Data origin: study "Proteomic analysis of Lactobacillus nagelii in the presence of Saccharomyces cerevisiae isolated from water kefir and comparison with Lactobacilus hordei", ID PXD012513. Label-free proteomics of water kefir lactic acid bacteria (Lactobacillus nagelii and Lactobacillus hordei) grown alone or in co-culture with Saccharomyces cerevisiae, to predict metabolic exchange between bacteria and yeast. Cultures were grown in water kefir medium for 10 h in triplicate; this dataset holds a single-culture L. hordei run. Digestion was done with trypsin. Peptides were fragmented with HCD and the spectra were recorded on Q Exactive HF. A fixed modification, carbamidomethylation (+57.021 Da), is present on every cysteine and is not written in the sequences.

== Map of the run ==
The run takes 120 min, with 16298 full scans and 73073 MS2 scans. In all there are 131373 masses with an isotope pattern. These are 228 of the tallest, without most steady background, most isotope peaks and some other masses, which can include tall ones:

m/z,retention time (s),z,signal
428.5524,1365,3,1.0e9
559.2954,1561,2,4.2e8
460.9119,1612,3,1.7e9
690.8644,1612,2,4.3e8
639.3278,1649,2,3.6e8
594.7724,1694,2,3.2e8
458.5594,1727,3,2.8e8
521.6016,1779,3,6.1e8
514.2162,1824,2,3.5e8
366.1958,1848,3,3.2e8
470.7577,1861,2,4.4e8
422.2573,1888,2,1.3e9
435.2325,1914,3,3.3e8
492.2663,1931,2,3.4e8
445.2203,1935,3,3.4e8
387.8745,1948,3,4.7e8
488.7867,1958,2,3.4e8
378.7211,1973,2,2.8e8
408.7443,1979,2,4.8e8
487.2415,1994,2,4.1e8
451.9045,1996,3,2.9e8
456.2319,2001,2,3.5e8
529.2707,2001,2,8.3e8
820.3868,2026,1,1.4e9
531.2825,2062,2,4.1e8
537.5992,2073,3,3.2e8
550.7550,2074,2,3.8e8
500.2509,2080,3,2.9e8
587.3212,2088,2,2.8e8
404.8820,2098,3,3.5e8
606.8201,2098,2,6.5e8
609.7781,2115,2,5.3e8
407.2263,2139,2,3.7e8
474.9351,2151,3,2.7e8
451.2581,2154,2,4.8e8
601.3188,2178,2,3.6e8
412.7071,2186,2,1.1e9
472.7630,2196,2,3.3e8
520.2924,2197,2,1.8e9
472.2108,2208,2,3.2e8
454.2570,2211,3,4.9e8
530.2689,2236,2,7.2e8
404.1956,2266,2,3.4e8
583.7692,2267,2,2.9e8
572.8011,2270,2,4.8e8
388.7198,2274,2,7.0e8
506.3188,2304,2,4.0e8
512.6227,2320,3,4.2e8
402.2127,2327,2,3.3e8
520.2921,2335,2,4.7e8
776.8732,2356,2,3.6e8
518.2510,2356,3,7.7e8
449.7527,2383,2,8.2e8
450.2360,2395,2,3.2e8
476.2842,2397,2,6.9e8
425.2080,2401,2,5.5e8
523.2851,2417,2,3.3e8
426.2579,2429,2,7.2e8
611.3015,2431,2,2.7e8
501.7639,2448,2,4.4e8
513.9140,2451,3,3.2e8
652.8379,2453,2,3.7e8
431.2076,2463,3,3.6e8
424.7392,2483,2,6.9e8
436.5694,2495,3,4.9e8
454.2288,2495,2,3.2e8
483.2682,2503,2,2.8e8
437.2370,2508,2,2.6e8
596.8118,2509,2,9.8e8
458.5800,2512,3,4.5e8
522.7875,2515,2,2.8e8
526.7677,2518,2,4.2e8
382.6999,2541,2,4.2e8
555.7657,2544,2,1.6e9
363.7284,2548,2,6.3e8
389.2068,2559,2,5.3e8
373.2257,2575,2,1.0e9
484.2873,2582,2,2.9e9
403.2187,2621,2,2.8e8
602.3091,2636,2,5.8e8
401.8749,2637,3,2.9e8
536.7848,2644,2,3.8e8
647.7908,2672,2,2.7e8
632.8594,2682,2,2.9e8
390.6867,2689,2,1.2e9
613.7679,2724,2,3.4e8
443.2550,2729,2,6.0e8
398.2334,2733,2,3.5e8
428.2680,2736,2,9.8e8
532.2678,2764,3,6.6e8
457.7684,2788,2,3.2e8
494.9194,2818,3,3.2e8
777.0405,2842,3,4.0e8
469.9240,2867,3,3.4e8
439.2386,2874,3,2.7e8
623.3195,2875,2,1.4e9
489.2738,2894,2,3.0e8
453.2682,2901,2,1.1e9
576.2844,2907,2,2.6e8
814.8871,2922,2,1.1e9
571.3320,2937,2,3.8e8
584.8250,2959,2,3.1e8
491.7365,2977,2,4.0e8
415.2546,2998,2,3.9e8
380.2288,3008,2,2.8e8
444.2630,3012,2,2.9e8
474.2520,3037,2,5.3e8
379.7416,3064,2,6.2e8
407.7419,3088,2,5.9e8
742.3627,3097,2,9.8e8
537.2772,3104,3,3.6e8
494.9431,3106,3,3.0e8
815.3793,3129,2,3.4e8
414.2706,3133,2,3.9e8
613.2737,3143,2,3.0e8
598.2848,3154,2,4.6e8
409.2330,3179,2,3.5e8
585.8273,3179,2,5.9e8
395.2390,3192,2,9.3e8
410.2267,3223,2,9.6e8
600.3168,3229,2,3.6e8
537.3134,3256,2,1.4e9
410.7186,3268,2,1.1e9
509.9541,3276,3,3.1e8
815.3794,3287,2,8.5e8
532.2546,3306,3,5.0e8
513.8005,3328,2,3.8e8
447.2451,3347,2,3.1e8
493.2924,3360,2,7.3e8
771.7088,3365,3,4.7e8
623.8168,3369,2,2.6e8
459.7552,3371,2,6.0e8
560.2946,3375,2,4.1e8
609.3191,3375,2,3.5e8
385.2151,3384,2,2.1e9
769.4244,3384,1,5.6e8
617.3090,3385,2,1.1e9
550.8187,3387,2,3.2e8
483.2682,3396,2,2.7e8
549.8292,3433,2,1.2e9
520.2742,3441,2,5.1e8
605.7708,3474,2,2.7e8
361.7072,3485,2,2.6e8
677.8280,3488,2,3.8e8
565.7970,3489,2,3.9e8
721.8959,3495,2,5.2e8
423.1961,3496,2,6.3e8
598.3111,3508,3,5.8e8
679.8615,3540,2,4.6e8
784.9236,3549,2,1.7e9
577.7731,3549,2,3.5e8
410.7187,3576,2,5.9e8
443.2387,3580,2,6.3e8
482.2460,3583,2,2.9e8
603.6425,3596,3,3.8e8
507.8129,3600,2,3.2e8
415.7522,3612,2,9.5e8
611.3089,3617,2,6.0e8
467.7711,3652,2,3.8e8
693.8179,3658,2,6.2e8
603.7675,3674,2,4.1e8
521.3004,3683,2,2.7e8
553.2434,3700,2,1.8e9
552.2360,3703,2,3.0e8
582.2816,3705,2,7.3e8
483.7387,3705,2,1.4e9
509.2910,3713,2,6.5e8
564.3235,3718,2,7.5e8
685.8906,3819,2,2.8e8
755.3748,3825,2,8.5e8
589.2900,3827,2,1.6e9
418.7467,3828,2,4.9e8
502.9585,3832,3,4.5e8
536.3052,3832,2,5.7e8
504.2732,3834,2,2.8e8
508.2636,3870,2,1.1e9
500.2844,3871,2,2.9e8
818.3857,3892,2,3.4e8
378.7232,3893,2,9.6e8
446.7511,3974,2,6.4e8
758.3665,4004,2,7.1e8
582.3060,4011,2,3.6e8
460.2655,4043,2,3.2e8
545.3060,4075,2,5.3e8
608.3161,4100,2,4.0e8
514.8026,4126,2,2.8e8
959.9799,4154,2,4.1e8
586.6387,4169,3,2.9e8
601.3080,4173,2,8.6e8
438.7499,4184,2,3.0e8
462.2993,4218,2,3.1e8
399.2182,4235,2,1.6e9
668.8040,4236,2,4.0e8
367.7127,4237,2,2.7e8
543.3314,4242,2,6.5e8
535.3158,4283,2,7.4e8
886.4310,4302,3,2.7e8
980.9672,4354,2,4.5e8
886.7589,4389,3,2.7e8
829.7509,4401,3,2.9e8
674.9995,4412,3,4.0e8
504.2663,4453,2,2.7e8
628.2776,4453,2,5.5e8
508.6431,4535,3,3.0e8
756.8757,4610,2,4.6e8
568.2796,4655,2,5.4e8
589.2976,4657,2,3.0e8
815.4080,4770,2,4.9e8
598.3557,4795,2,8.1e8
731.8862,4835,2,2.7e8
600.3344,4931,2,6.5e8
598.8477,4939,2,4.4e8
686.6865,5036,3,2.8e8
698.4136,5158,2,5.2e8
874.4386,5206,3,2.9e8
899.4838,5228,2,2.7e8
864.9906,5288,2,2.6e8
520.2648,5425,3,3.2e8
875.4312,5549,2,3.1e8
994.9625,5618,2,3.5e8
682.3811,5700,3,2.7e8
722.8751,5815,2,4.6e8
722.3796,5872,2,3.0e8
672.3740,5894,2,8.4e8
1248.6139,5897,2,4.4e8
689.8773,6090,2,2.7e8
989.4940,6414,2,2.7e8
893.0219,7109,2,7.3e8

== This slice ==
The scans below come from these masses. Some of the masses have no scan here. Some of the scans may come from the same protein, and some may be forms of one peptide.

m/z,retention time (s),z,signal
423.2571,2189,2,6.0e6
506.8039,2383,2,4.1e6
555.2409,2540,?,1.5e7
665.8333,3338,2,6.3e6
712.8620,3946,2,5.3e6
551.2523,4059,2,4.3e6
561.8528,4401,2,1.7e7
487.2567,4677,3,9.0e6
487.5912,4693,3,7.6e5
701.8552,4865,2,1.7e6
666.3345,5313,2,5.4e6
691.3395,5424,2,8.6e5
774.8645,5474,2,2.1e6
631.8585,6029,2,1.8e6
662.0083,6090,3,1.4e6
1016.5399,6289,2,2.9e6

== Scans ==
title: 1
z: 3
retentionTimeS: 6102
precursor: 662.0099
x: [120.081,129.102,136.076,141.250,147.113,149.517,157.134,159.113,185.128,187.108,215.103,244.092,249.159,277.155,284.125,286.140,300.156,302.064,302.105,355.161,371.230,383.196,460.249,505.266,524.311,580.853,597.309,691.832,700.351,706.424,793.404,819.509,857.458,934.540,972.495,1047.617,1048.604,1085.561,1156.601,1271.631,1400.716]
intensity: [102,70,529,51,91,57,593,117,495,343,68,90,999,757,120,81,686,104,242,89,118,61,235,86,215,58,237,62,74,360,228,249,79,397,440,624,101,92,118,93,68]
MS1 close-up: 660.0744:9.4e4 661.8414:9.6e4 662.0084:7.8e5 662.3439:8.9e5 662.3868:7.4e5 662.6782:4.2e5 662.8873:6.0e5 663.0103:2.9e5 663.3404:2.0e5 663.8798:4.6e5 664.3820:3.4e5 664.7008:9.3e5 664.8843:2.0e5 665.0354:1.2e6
Leading candidate: IADVSVQDAIDFLHANQK
Conf.: very strong, 99%
Protein: ABC transporter ATP-binding protein (BSQ49_05465, A0A3S6QPT8, Liquorilactobacillus hordei)
Marked peaks: 147.113: y1, 460.249: y4, 597.309: y5, 857.458: y7, 972.495: y8, 1085.561: y9, 1156.601: y10, 1271.631: y11, 700.351: y12(2+), 793.404: y14(2+), 185.128: b2, 300.156: b3, 129.102: y1-H2O, 691.832: y12-NH3(2+), 157.134: a2, 286.140: int(ADV), 120.081: imm(F)
Probable second peptide in the scan: YLLDIGNFLKK (2+, m/z 662.39): 277.155: b2, 505.266: b4, 706.424: y6, 819.509: y7, 1047.617: y9

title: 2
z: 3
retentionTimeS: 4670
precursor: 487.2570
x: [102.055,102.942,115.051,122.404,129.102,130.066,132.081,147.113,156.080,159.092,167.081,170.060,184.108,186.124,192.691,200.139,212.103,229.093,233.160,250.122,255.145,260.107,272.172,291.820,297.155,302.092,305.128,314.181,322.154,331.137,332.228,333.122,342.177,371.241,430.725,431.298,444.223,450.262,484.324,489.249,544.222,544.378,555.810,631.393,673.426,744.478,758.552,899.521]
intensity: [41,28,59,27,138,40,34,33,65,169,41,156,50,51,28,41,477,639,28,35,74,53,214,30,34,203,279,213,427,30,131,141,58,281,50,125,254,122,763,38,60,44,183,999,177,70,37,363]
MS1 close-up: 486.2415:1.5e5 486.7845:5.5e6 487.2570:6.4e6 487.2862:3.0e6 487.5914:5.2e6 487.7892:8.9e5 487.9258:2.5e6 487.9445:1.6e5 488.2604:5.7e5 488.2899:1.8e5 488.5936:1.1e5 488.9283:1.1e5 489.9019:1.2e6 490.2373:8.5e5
Leading candidate: WYPNPEELVGKK
Conf.: very strong, 99%
Protein: Methionine--tRNA ligase (metG, A0A3Q8C8S7, Liquorilactobacillus hordei)
Marked peaks: 147.113: y1, 332.228: y3, 431.298: y4, 544.378: y5, 673.426: y6, 899.521: y8, 450.262: y8(2+), 555.810: y10(2+), 129.102: y1-H2O, 544.222: b4-NH3, 322.154: a2, 102.055: imm(E), 159.092: imm(W)

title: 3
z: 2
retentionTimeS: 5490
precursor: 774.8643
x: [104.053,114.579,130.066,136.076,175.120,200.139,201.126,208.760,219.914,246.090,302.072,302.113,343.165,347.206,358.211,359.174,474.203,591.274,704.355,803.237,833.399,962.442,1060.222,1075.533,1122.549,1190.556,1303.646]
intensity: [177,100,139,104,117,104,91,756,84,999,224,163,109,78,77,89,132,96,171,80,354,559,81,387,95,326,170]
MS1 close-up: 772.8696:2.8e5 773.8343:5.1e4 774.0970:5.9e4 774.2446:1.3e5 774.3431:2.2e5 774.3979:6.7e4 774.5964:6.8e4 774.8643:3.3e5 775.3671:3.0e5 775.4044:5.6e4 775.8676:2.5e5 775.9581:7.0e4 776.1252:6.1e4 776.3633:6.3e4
Leading candidate: MNLDLEELEDTAR
Conf.: very strong, 99%
Protein: L-lactate dehydrogenase (BSQ49_00225, A0A3S6QR08, Liquorilactobacillus hordei)
Marked peaks: 175.120: y1, 347.206: y3, 591.274: y5, 704.355: y6, 833.399: y7, 962.442: y8, 1075.533: y9, 1190.556: y10, 1303.646: y11, 246.090: b2, 359.174: b3, 474.203: b4, 343.165: int(NLD), 104.053: imm(M)

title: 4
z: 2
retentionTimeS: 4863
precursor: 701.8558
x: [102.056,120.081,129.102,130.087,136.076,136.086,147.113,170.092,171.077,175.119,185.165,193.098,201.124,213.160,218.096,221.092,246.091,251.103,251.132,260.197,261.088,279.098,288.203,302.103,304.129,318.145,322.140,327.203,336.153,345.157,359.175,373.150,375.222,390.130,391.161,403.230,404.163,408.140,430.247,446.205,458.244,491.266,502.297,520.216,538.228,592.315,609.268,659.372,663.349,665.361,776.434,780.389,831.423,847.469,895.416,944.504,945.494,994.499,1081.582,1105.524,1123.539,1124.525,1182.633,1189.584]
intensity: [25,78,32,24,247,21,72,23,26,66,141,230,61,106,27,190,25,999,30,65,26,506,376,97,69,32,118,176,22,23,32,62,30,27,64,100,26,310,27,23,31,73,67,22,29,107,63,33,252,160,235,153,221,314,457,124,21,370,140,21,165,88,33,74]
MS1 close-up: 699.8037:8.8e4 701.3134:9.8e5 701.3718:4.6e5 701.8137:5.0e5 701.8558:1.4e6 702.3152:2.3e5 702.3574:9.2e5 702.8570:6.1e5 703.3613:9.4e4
Leading candidate: GYTSFAIATCAIK
Conf.: very strong, 99%
Protein: L-lactate dehydrogenase (BSQ49_00225, A0A3S6QR08, Liquorilactobacillus hordei)
Marked peaks: 147.113: y1, 260.197: y2, 491.266: y4, 592.315: y5, 663.349: y6, 776.434: y7, 847.469: y8, 1081.582: y10, 1182.633: y11, 221.092: b2, 322.140: b3, 129.102: y1-H2O, 130.087: y1-NH3, 304.129: b3-H2O, 391.161: b4-H2O, 538.228: b5-H2O, 609.268: b6-H2O, 193.098: a2, 318.145: int(TSF-H2O), 336.153: int(TSF), 404.163: int(ATCA), 446.205: int(IATC), 120.081: imm(F), 136.076: imm(Y)
Probable second peptide in the scan: DYEVDDYVDLR (2+, m/z 701.31): 175.119: y1, 279.098: b2, 288.203: y2, 403.230: y3, 408.140: b3, 502.297: y4, 665.361: y5, 780.389: y6, 895.416: y7

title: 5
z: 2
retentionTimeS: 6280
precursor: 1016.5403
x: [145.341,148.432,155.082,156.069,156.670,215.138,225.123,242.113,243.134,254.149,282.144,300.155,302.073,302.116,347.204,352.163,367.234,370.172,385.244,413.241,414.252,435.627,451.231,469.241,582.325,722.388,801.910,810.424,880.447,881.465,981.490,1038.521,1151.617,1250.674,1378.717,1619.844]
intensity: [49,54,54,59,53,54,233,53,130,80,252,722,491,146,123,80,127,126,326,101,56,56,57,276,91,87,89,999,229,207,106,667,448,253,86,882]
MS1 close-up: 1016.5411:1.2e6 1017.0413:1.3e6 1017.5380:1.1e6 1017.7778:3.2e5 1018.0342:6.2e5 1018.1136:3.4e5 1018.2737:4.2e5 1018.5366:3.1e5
Leading candidate: EIGLPGSQVLGTGTFLDTAR
Conf.: very strong, 99%
Protein: L-lactate dehydrogenase (BSQ49_00225, A0A3S6QR08, Liquorilactobacillus hordei)
Marked peaks: 347.204: y3, 722.388: y6, 880.447: y8, 981.490: y9, 1038.521: y10, 1151.617: y11, 1250.674: y12, 1378.717: y13, 1619.844: y16, 810.424: y16(2+), 243.134: b2, 300.155: b3, 413.241: b4, 881.465: b9, 801.910: y16-NH3(2+), 225.123: b2-H2O, 282.144: b3-H2O, 215.138: a2, 385.244: a4, 155.082: int(PG), 242.113: int(PGS), 370.172: int(PGSQ), 469.241: int(PGSQV), 582.325: int(PGSQVL)

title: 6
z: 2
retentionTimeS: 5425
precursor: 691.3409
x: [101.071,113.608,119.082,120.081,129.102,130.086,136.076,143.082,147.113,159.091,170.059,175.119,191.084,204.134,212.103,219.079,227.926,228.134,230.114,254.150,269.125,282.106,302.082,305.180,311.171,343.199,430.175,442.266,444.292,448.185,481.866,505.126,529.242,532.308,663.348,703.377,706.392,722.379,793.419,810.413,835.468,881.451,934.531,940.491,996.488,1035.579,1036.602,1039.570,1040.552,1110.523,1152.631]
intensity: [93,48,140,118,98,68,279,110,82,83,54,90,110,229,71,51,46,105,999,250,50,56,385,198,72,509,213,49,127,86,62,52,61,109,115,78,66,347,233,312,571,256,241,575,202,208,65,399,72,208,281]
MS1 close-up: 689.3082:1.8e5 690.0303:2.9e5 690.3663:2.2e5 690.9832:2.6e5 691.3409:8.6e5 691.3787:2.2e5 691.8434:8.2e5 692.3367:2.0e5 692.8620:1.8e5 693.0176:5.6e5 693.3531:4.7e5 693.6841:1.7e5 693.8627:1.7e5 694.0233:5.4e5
Leading candidate: GTLNDAFMNLTGK
Conf.: very strong, 99%
Protein: ABC transporter ATP-binding protein (BSQ49_05465, A0A3S6QPT8, Liquorilactobacillus hordei)
Marked peaks: 147.113: y1, 204.134: y2, 305.180: y3, 532.308: y5, 663.348: y6, 810.413: y7, 881.451: y8, 996.488: y9, 1110.523: y10, 129.102: y1-H2O, 130.086: y1-NH3, 254.150: b3-H2O, 120.081: imm(F)
Probable second peptide in the scan: SMQTVLYDVAVR (2+, m/z 691.36): 175.119: y1, 219.079: b2, 444.292: y4, 448.185: b4, 722.379: y6, 835.468: y7, 934.531: y8, 1035.579: y9

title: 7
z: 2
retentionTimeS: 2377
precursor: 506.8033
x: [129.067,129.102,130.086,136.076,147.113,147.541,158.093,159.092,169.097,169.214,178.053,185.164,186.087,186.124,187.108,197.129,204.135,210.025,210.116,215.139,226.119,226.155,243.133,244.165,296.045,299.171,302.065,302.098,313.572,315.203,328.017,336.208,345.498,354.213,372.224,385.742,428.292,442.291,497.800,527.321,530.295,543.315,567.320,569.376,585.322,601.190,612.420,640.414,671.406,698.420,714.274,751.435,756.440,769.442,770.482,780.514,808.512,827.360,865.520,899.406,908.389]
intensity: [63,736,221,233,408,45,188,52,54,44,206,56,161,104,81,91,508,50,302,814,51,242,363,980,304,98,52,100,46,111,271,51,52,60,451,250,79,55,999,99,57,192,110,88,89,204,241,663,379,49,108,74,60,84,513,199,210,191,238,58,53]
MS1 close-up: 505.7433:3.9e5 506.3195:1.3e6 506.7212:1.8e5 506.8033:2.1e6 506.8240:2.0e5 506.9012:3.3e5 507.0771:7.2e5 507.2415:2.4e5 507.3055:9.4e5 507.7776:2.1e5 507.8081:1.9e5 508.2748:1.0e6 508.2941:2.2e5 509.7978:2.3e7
Leading candidate: EIVKDIAPK
Conf.: very strong, 99%
Protein: L-lactate dehydrogenase (BSQ49_00225, A0A3S6QR08, Liquorilactobacillus hordei)
Marked peaks: 147.113: y1, 244.165: y2, 315.203: y3, 428.292: y4, 543.315: y5, 671.406: y6, 336.208: y6(2+), 770.482: y7, 385.742: y7(2+), 442.291: y8(2+), 243.133: b2, 585.322: b5, 698.420: b6, 769.442: b7, 129.102: y1-H2O, 130.086: y1-NH3, 226.155: y2-H2O, 567.320: b5-H2O, 751.435: b7-H2O, 215.139: a2, 497.800: precursor-H2O(2+), 169.097: int(AP)

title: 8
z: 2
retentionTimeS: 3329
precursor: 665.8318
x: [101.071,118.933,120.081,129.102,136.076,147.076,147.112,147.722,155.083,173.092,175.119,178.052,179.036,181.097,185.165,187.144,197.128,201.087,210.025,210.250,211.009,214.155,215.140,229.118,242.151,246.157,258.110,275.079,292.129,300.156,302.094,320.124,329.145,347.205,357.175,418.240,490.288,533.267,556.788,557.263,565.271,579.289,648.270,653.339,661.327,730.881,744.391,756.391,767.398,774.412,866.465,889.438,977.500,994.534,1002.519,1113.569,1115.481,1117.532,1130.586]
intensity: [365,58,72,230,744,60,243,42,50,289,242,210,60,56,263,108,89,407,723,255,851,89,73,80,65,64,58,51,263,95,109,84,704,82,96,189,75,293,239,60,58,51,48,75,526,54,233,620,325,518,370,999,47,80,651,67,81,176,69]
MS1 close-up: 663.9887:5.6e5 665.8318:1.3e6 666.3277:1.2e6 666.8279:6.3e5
Leading candidate: AEQLDLQDATAR
Conf.: very strong, 99%
Protein: L-lactate dehydrogenase (BSQ49_00225, A0A3S6QR08, Liquorilactobacillus hordei)
Marked peaks: 175.119: y1, 246.157: y2, 347.205: y3, 418.240: y4, 533.267: y5, 661.327: y6, 774.412: y7, 889.438: y8, 1002.519: y9, 1130.586: y10, 201.087: b2, 329.145: b3, 557.263: b5, 756.391: y7-H2O, 1113.569: y10-NH3, 556.788: y10-H2O(2+), 173.092: a2, 214.155: int(QL-CO), 229.118: int(LD), 242.151: int(QL), 258.110: int(EQ), 357.175: int(QLD), 101.071: imm(Q)

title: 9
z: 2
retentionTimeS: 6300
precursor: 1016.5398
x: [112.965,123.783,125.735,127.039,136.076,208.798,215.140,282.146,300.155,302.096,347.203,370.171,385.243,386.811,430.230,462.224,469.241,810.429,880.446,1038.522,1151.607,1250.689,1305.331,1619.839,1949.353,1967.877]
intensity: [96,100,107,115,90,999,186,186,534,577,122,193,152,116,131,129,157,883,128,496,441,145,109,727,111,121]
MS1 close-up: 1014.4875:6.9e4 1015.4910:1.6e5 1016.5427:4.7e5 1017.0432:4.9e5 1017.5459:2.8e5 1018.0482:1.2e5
Same precursor as scan 5 and at about the same time. The peaks in common include scan 5's b3, y3, y8, y10, y11, y12, y16 and y16(2+).
Leading candidate: EIGLPGSQVLGTGTFLDTAR
Conf.: strong, 90%
Protein: L-lactate dehydrogenase (BSQ49_00225, A0A3S6QR08, Liquorilactobacillus hordei)
Marked peaks: 347.203: y3, 462.224: y4, 880.446: y8, 1038.522: y10, 1151.607: y11, 1250.689: y12, 1619.839: y16, 810.429: y16(2+), 300.155: b3, 282.146: b3-H2O, 215.140: a2, 370.171: int(PGSQ), 469.241: int(PGSQV)

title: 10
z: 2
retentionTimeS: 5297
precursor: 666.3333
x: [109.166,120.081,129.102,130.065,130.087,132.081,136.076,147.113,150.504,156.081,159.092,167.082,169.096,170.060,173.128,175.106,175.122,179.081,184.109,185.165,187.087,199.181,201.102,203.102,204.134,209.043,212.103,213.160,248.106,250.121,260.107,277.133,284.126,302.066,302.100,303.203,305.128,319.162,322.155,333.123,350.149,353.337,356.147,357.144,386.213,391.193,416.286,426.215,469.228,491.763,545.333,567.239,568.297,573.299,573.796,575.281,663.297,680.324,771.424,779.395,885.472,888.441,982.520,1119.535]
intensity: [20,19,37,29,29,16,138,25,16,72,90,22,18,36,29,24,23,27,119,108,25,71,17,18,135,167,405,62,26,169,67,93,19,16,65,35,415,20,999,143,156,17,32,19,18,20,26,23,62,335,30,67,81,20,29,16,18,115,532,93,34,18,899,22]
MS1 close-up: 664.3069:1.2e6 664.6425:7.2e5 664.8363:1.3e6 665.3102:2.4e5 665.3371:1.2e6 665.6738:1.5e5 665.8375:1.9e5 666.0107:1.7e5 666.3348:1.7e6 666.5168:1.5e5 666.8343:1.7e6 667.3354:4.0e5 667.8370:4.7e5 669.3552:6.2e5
Relative to scan 2, this peptide measures about 128.10 Da lighter. The peaks in common include scan 2's y1. Shifted by that mass: that scan's y3 to 204.134 (y2 here), y4 to 303.203 (y3 here), y5 to 416.286 (y4 here), y6 to 545.333 (y5 here), y8 to 771.424 (y7 here).
Leading candidate: WYPNPEELVGK
Conf.: very strong, 99%
Protein: Methionine--tRNA ligase (metG, A0A3Q8C8S7, Liquorilactobacillus hordei)
Marked peaks: 147.113: y1, 204.134: y2, 303.203: y3, 416.286: y4, 545.333: y5, 771.424: y7, 386.213: y7(2+), 885.472: y8, 982.520: y9, 491.763: y9(2+), 573.299: y10(2+), 350.149: b2, 129.102: y1-H2O, 130.087: y1-NH3, 322.155: a2, 184.109: int(PN-CO), 185.165: int(LV-CO), 212.103: int(PN), 213.160: int(LV), 356.147: int(PEE), 469.228: int(PEEL), 567.239: int(PNPEE), 568.297: int(PEELV), 680.324: int(PNPEEL), 136.076: imm(Y), 159.092: imm(W)

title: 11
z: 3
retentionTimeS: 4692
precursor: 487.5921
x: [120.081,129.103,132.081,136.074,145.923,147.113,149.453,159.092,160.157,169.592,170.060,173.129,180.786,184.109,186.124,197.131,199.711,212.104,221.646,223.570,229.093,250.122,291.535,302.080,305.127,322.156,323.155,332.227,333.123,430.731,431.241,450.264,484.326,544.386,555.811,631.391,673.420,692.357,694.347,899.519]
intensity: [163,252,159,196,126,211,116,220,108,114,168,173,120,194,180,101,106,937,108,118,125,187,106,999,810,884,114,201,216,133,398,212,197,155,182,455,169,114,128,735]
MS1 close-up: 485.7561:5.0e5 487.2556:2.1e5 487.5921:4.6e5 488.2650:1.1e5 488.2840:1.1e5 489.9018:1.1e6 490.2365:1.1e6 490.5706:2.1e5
Leading candidate: WYPNPEELVGKK picked at isotope +1
Conf.: very strong, 99%
Protein: Methionine--tRNA ligase (metG, A0A3Q8C8S7, Liquorilactobacillus hordei)
Marked peaks: 147.113: y1, 332.227: y3, 544.386: y5, 673.420: y6, 899.519: y8, 450.264: y8(2+), 555.811: y10(2+), 129.103: y1-H2O, 322.156: a2, 136.074: imm(Y), 159.092: imm(W)

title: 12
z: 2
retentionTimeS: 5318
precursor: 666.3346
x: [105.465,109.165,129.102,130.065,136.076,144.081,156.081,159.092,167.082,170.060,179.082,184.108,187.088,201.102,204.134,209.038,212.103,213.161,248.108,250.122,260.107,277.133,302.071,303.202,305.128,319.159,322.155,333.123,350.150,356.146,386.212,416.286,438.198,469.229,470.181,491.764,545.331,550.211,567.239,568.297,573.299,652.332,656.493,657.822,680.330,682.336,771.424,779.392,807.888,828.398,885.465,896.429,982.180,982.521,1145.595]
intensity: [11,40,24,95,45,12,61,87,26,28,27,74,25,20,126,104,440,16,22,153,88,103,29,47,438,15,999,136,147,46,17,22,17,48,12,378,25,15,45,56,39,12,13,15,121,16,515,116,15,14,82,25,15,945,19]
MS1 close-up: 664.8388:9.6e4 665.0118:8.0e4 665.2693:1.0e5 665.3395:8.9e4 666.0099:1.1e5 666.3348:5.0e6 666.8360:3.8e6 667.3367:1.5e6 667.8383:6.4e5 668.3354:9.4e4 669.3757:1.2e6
Same precursor as scan 10 and at about the same time. Shared peaks include that scan's y4, y5, y7, y7(2+), y8, y9, y9(2+) and y10(2+).
Leading candidate: WYPNPEELVGK
Conf.: very strong, 99%
Protein: Methionine--tRNA ligase (metG, A0A3Q8C8S7, Liquorilactobacillus hordei)
Marked peaks: 204.134: y2, 303.202: y3, 416.286: y4, 545.331: y5, 771.424: y7, 386.212: y7(2+), 885.465: y8, 982.521: y9, 491.764: y9(2+), 1145.595: y10, 573.299: y10(2+), 350.150: b2, 129.102: y1-H2O, 322.155: a2, 657.822: precursor-NH3(2+), 184.108: int(PN-CO), 212.103: int(PN), 213.161: int(LV), 356.146: int(PEE), 438.198: int(PNPE), 469.229: int(PEEL), 567.239: int(PNPEE), 568.297: int(PEELV), 136.076: imm(Y), 159.092: imm(W)

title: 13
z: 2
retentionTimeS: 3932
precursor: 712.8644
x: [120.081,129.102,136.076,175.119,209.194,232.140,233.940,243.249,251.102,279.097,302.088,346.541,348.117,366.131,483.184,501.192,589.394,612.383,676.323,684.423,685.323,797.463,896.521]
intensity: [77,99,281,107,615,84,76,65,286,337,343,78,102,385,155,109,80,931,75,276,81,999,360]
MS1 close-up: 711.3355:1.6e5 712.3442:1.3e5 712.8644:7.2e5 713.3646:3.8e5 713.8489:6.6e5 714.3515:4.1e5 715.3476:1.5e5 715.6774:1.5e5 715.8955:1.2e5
Leading candidate: YDSYVGQPGIIGR
Conf.: very strong, 99%
Protein: L-lactate dehydrogenase (BSQ49_00225, A0A3S6QR08, Liquorilactobacillus hordei)
Marked peaks: 175.119: y1, 232.140: y2, 612.383: y6, 797.463: y8, 279.097: b2, 366.131: b3, 348.117: b3-H2O, 251.102: a2, 136.076: imm(Y)

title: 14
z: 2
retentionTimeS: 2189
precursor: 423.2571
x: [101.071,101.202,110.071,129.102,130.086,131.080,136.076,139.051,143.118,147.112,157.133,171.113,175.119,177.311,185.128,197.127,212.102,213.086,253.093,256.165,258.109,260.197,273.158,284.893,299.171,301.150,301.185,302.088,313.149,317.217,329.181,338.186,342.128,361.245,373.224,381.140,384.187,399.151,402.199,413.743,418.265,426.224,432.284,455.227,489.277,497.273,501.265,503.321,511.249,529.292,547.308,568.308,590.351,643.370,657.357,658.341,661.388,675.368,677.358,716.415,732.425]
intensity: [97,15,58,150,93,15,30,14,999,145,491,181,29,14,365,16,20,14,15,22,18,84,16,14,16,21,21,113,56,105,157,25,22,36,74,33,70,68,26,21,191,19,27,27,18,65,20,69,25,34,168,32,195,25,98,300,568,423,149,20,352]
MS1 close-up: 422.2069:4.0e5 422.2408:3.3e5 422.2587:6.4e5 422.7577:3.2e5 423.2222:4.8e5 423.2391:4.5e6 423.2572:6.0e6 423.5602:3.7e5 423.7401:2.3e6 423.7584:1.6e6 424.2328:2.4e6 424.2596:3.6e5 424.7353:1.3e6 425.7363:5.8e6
Leading candidate: LAASAATIK
Conf.: very strong, 99%
Protein: L-lactate dehydrogenase (BSQ49_00225, A0A3S6QR08, Liquorilactobacillus hordei)
Marked peaks: 147.112: y1, 260.197: y2, 361.245: y3, 432.284: y4, 503.321: y5, 590.351: y6, 661.388: y7, 732.425: y8, 185.128: b2, 256.165: b3, 129.102: y1-H2O, 130.086: y1-NH3, 568.308: b7-H2O, 157.133: a2, 301.150: int(AASA)
Probable second peptide in the scan: GLQETGLK (2+, m/z 423.24): 171.113: b2, 299.171: b3, 317.217: y3, 418.265: y4, 547.308: y5, 675.368: y6

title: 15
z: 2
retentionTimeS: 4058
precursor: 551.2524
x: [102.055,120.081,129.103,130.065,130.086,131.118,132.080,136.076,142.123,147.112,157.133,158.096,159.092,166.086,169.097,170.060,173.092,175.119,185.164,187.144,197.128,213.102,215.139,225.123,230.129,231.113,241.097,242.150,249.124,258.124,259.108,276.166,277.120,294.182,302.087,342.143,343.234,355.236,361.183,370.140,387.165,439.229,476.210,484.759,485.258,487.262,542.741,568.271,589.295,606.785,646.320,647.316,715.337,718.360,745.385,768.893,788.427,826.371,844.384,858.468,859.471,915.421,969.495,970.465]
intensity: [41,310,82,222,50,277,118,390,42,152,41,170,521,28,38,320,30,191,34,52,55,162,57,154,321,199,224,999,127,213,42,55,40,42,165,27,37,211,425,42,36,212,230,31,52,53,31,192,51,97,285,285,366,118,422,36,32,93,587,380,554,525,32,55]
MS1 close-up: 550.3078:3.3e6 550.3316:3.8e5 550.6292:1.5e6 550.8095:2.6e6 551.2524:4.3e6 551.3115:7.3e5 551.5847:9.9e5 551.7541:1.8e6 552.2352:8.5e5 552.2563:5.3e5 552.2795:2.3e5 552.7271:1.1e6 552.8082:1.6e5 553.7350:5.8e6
Leading candidate: WAEFEYTR
Conf.: very strong, 99%
Protein: L-lactate dehydrogenase (BSQ49_00225, A0A3S6QR08, Liquorilactobacillus hordei)
Marked peaks: 175.119: y1, 276.166: y2, 439.229: y3, 568.271: y4, 715.337: y5, 844.384: y6, 915.421: y7, 258.124: b2, 387.165: b3, 826.371: y6-H2O, 230.129: a2, 542.741: precursor-NH3(2+), 102.055: imm(E), 120.081: imm(F), 136.076: imm(Y), 159.092: imm(W)

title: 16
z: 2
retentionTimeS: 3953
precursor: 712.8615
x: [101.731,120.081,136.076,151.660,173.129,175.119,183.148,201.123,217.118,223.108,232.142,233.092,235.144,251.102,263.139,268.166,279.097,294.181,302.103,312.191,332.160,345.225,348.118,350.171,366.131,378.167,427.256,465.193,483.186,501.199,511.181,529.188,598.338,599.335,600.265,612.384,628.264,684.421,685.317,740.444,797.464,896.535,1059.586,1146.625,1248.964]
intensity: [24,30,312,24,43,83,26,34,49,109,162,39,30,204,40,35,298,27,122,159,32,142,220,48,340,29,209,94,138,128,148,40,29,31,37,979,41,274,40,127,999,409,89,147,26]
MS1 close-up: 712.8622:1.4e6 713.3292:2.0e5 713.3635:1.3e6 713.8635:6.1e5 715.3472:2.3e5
Same precursor as scan 13 and at about the same time. Recurring here: that scan's b2, b3, y1, y2, y6 and y8.
Leading candidate: YDSYVGQPGIIGR
Conf.: very strong, 99%
Protein: L-lactate dehydrogenase (BSQ49_00225, A0A3S6QR08, Liquorilactobacillus hordei)
Marked peaks: 175.119: y1, 232.142: y2, 345.225: y3, 612.384: y6, 740.444: y7, 797.464: y8, 896.535: y9, 1059.586: y10, 1146.625: y11, 279.097: b2, 366.131: b3, 529.188: b4, 628.264: b5, 348.118: b3-H2O, 511.181: b4-H2O, 251.102: a2, 501.199: a4, 600.265: a5, 235.144: int(YV-CO), 263.139: int(YV), 268.166: int(PGI), 332.160: int(SYV-H2O), 350.171: int(SYV), 136.076: imm(Y)

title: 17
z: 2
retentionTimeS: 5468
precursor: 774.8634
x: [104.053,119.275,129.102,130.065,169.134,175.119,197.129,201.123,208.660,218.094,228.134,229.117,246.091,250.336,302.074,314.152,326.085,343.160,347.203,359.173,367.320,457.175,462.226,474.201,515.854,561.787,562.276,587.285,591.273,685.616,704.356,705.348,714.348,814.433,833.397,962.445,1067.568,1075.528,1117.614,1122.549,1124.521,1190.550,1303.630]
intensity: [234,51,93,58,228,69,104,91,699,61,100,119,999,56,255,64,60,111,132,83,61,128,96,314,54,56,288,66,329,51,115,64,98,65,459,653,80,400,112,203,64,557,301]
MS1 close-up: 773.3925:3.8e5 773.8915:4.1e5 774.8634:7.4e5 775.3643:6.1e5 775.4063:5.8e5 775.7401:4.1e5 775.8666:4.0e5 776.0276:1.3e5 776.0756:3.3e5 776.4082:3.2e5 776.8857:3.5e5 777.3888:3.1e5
The same precursor as scan 3 and at about the same time. The peaks in common include scan 3's y3, y5, y6, y7, y8, y9, y10 and y11.
Leading candidate: MNLDLEELEDTAR
Conf.: very strong, 99%
Protein: L-lactate dehydrogenase (BSQ49_00225, A0A3S6QR08, Liquorilactobacillus hordei)
Marked peaks: 175.119: y1, 347.203: y3, 462.226: y4, 591.273: y5, 704.356: y6, 833.397: y7, 962.445: y8, 1075.528: y9, 1190.550: y10, 1303.630: y11, 246.091: b2, 359.173: b3, 474.201: b4, 587.285: b5, 457.175: b4-NH3, 218.094: a2, 201.123: int(LD-CO), 228.134: int(NL), 229.117: int(LD), 343.160: int(NLD), 104.053: imm(M)

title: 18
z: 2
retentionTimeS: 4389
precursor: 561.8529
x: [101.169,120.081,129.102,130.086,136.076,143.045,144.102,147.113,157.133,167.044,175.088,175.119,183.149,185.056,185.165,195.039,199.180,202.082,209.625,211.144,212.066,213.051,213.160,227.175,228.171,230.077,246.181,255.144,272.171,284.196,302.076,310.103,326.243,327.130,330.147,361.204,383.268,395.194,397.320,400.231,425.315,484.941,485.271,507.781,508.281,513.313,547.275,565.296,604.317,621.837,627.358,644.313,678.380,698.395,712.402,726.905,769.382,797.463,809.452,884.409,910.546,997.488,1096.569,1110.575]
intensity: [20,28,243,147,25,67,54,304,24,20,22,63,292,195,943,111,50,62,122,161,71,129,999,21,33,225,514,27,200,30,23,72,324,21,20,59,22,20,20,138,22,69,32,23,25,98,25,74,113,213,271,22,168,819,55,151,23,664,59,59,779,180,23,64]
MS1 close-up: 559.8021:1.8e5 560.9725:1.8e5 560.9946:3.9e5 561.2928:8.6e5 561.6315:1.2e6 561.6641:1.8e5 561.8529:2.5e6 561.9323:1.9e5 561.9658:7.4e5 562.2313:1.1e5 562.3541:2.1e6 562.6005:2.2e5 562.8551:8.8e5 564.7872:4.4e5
Leading candidate: VIIVANLQPR
Conf.: very strong, 99%
Protein: Methionine--tRNA ligase (metG, A0A3Q8C8S7, Liquorilactobacillus hordei)
Marked peaks: 175.119: y1, 272.171: y2, 400.231: y3, 513.313: y4, 627.358: y5, 698.395: y6, 797.463: y7, 910.546: y8, 213.160: b2, 326.243: b3, 425.315: b4, 255.144: y2-NH3, 185.165: a2, 397.320: a4, 199.180: int(II-CO), 227.175: int(II), 284.196: int(IVA)

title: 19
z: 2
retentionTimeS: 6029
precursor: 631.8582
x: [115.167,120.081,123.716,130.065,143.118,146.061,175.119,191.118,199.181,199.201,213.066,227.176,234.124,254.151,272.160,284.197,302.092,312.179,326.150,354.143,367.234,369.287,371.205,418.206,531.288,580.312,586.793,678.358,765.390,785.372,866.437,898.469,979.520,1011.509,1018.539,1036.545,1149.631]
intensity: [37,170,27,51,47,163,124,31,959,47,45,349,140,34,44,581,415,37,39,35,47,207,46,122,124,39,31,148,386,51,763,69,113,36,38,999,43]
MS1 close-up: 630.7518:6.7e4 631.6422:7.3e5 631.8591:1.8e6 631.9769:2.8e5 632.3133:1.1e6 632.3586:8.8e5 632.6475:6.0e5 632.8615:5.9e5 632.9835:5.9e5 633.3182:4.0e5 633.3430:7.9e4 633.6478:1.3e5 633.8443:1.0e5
Leading candidate: LLGLTSFINER
Conf.: very strong, 99%
Protein: ABC transporter ATP-binding protein (BSQ49_05465, A0A3S6QPT8, Liquorilactobacillus hordei)
Marked peaks: 175.119: y1, 418.206: y3, 531.288: y4, 678.358: y5, 765.390: y6, 866.437: y7, 979.520: y8, 1036.545: y9, 1149.631: y10, 227.176: b2, 284.197: b3, 1018.539: y9-H2O, 199.181: a2, 254.151: int(GLT-H2O), 272.160: int(GLT), 120.081: imm(F)

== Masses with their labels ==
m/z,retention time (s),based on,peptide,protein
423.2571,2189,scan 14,LAASAATIK,L-lactate dehydrogenase (A0A3S6QR08)
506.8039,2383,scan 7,EIVKDIAPK,L-lactate dehydrogenase (A0A3S6QR08)
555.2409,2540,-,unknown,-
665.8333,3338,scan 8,AEQLDLQDATAR,L-lactate dehydrogenase (A0A3S6QR08)
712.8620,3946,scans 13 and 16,YDSYVGQPGIIGR,L-lactate dehydrogenase (A0A3S6QR08)
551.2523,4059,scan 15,WAEFEYTR,L-lactate dehydrogenase (A0A3S6QR08)
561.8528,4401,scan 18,VIIVANLQPR,metG
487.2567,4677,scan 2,WYPNPEELVGKK,metG
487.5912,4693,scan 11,WYPNPEELVGKK picked at isotope +1,metG
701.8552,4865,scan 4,GYTSFAIATCAIK,L-lactate dehydrogenase (A0A3S6QR08)
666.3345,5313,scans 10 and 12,WYPNPEELVGK,metG
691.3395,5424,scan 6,GTLNDAFMNLTGK,ABC transporter ATP-binding protein (A0A3S6QPT8)
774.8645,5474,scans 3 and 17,MNLDLEELEDTAR,L-lactate dehydrogenase (A0A3S6QR08)
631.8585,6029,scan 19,LLGLTSFINER,ABC transporter ATP-binding protein (A0A3S6QPT8)
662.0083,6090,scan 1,IADVSVQDAIDFLHANQK,ABC transporter ATP-binding protein (A0A3S6QPT8)
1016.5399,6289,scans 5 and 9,EIGLPGSQVLGTGTFLDTAR,L-lactate dehydrogenase (A0A3S6QR08)

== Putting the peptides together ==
- Scans 1, 6 and 19: 3 peptides of ABC transporter ATP-binding protein (BSQ49_05465, A0A3S6QPT8, Liquorilactobacillus hordei). These scans cover residues 113-123, 246-263 and 273-285 of its 288 residues.
- Scans 2, 10, 11, 12 and 18: 3 peptides of Methionine--tRNA ligase (metG, A0A3Q8C8S7, Liquorilactobacillus hordei). These scans cover residues 625-646 of its 682 residues.
- Scans 3, 4, 5, 7, 8, 9, 13, 14, 15, 16 and 17: 8 peptides of L-lactate dehydrogenase (BSQ49_00225, A0A3S6QR08, Liquorilactobacillus hordei). These scans cover residues 42-53, 92-108, 135-154, 203-215, 226-238, 260-272 and 291-299 of its 305 residues.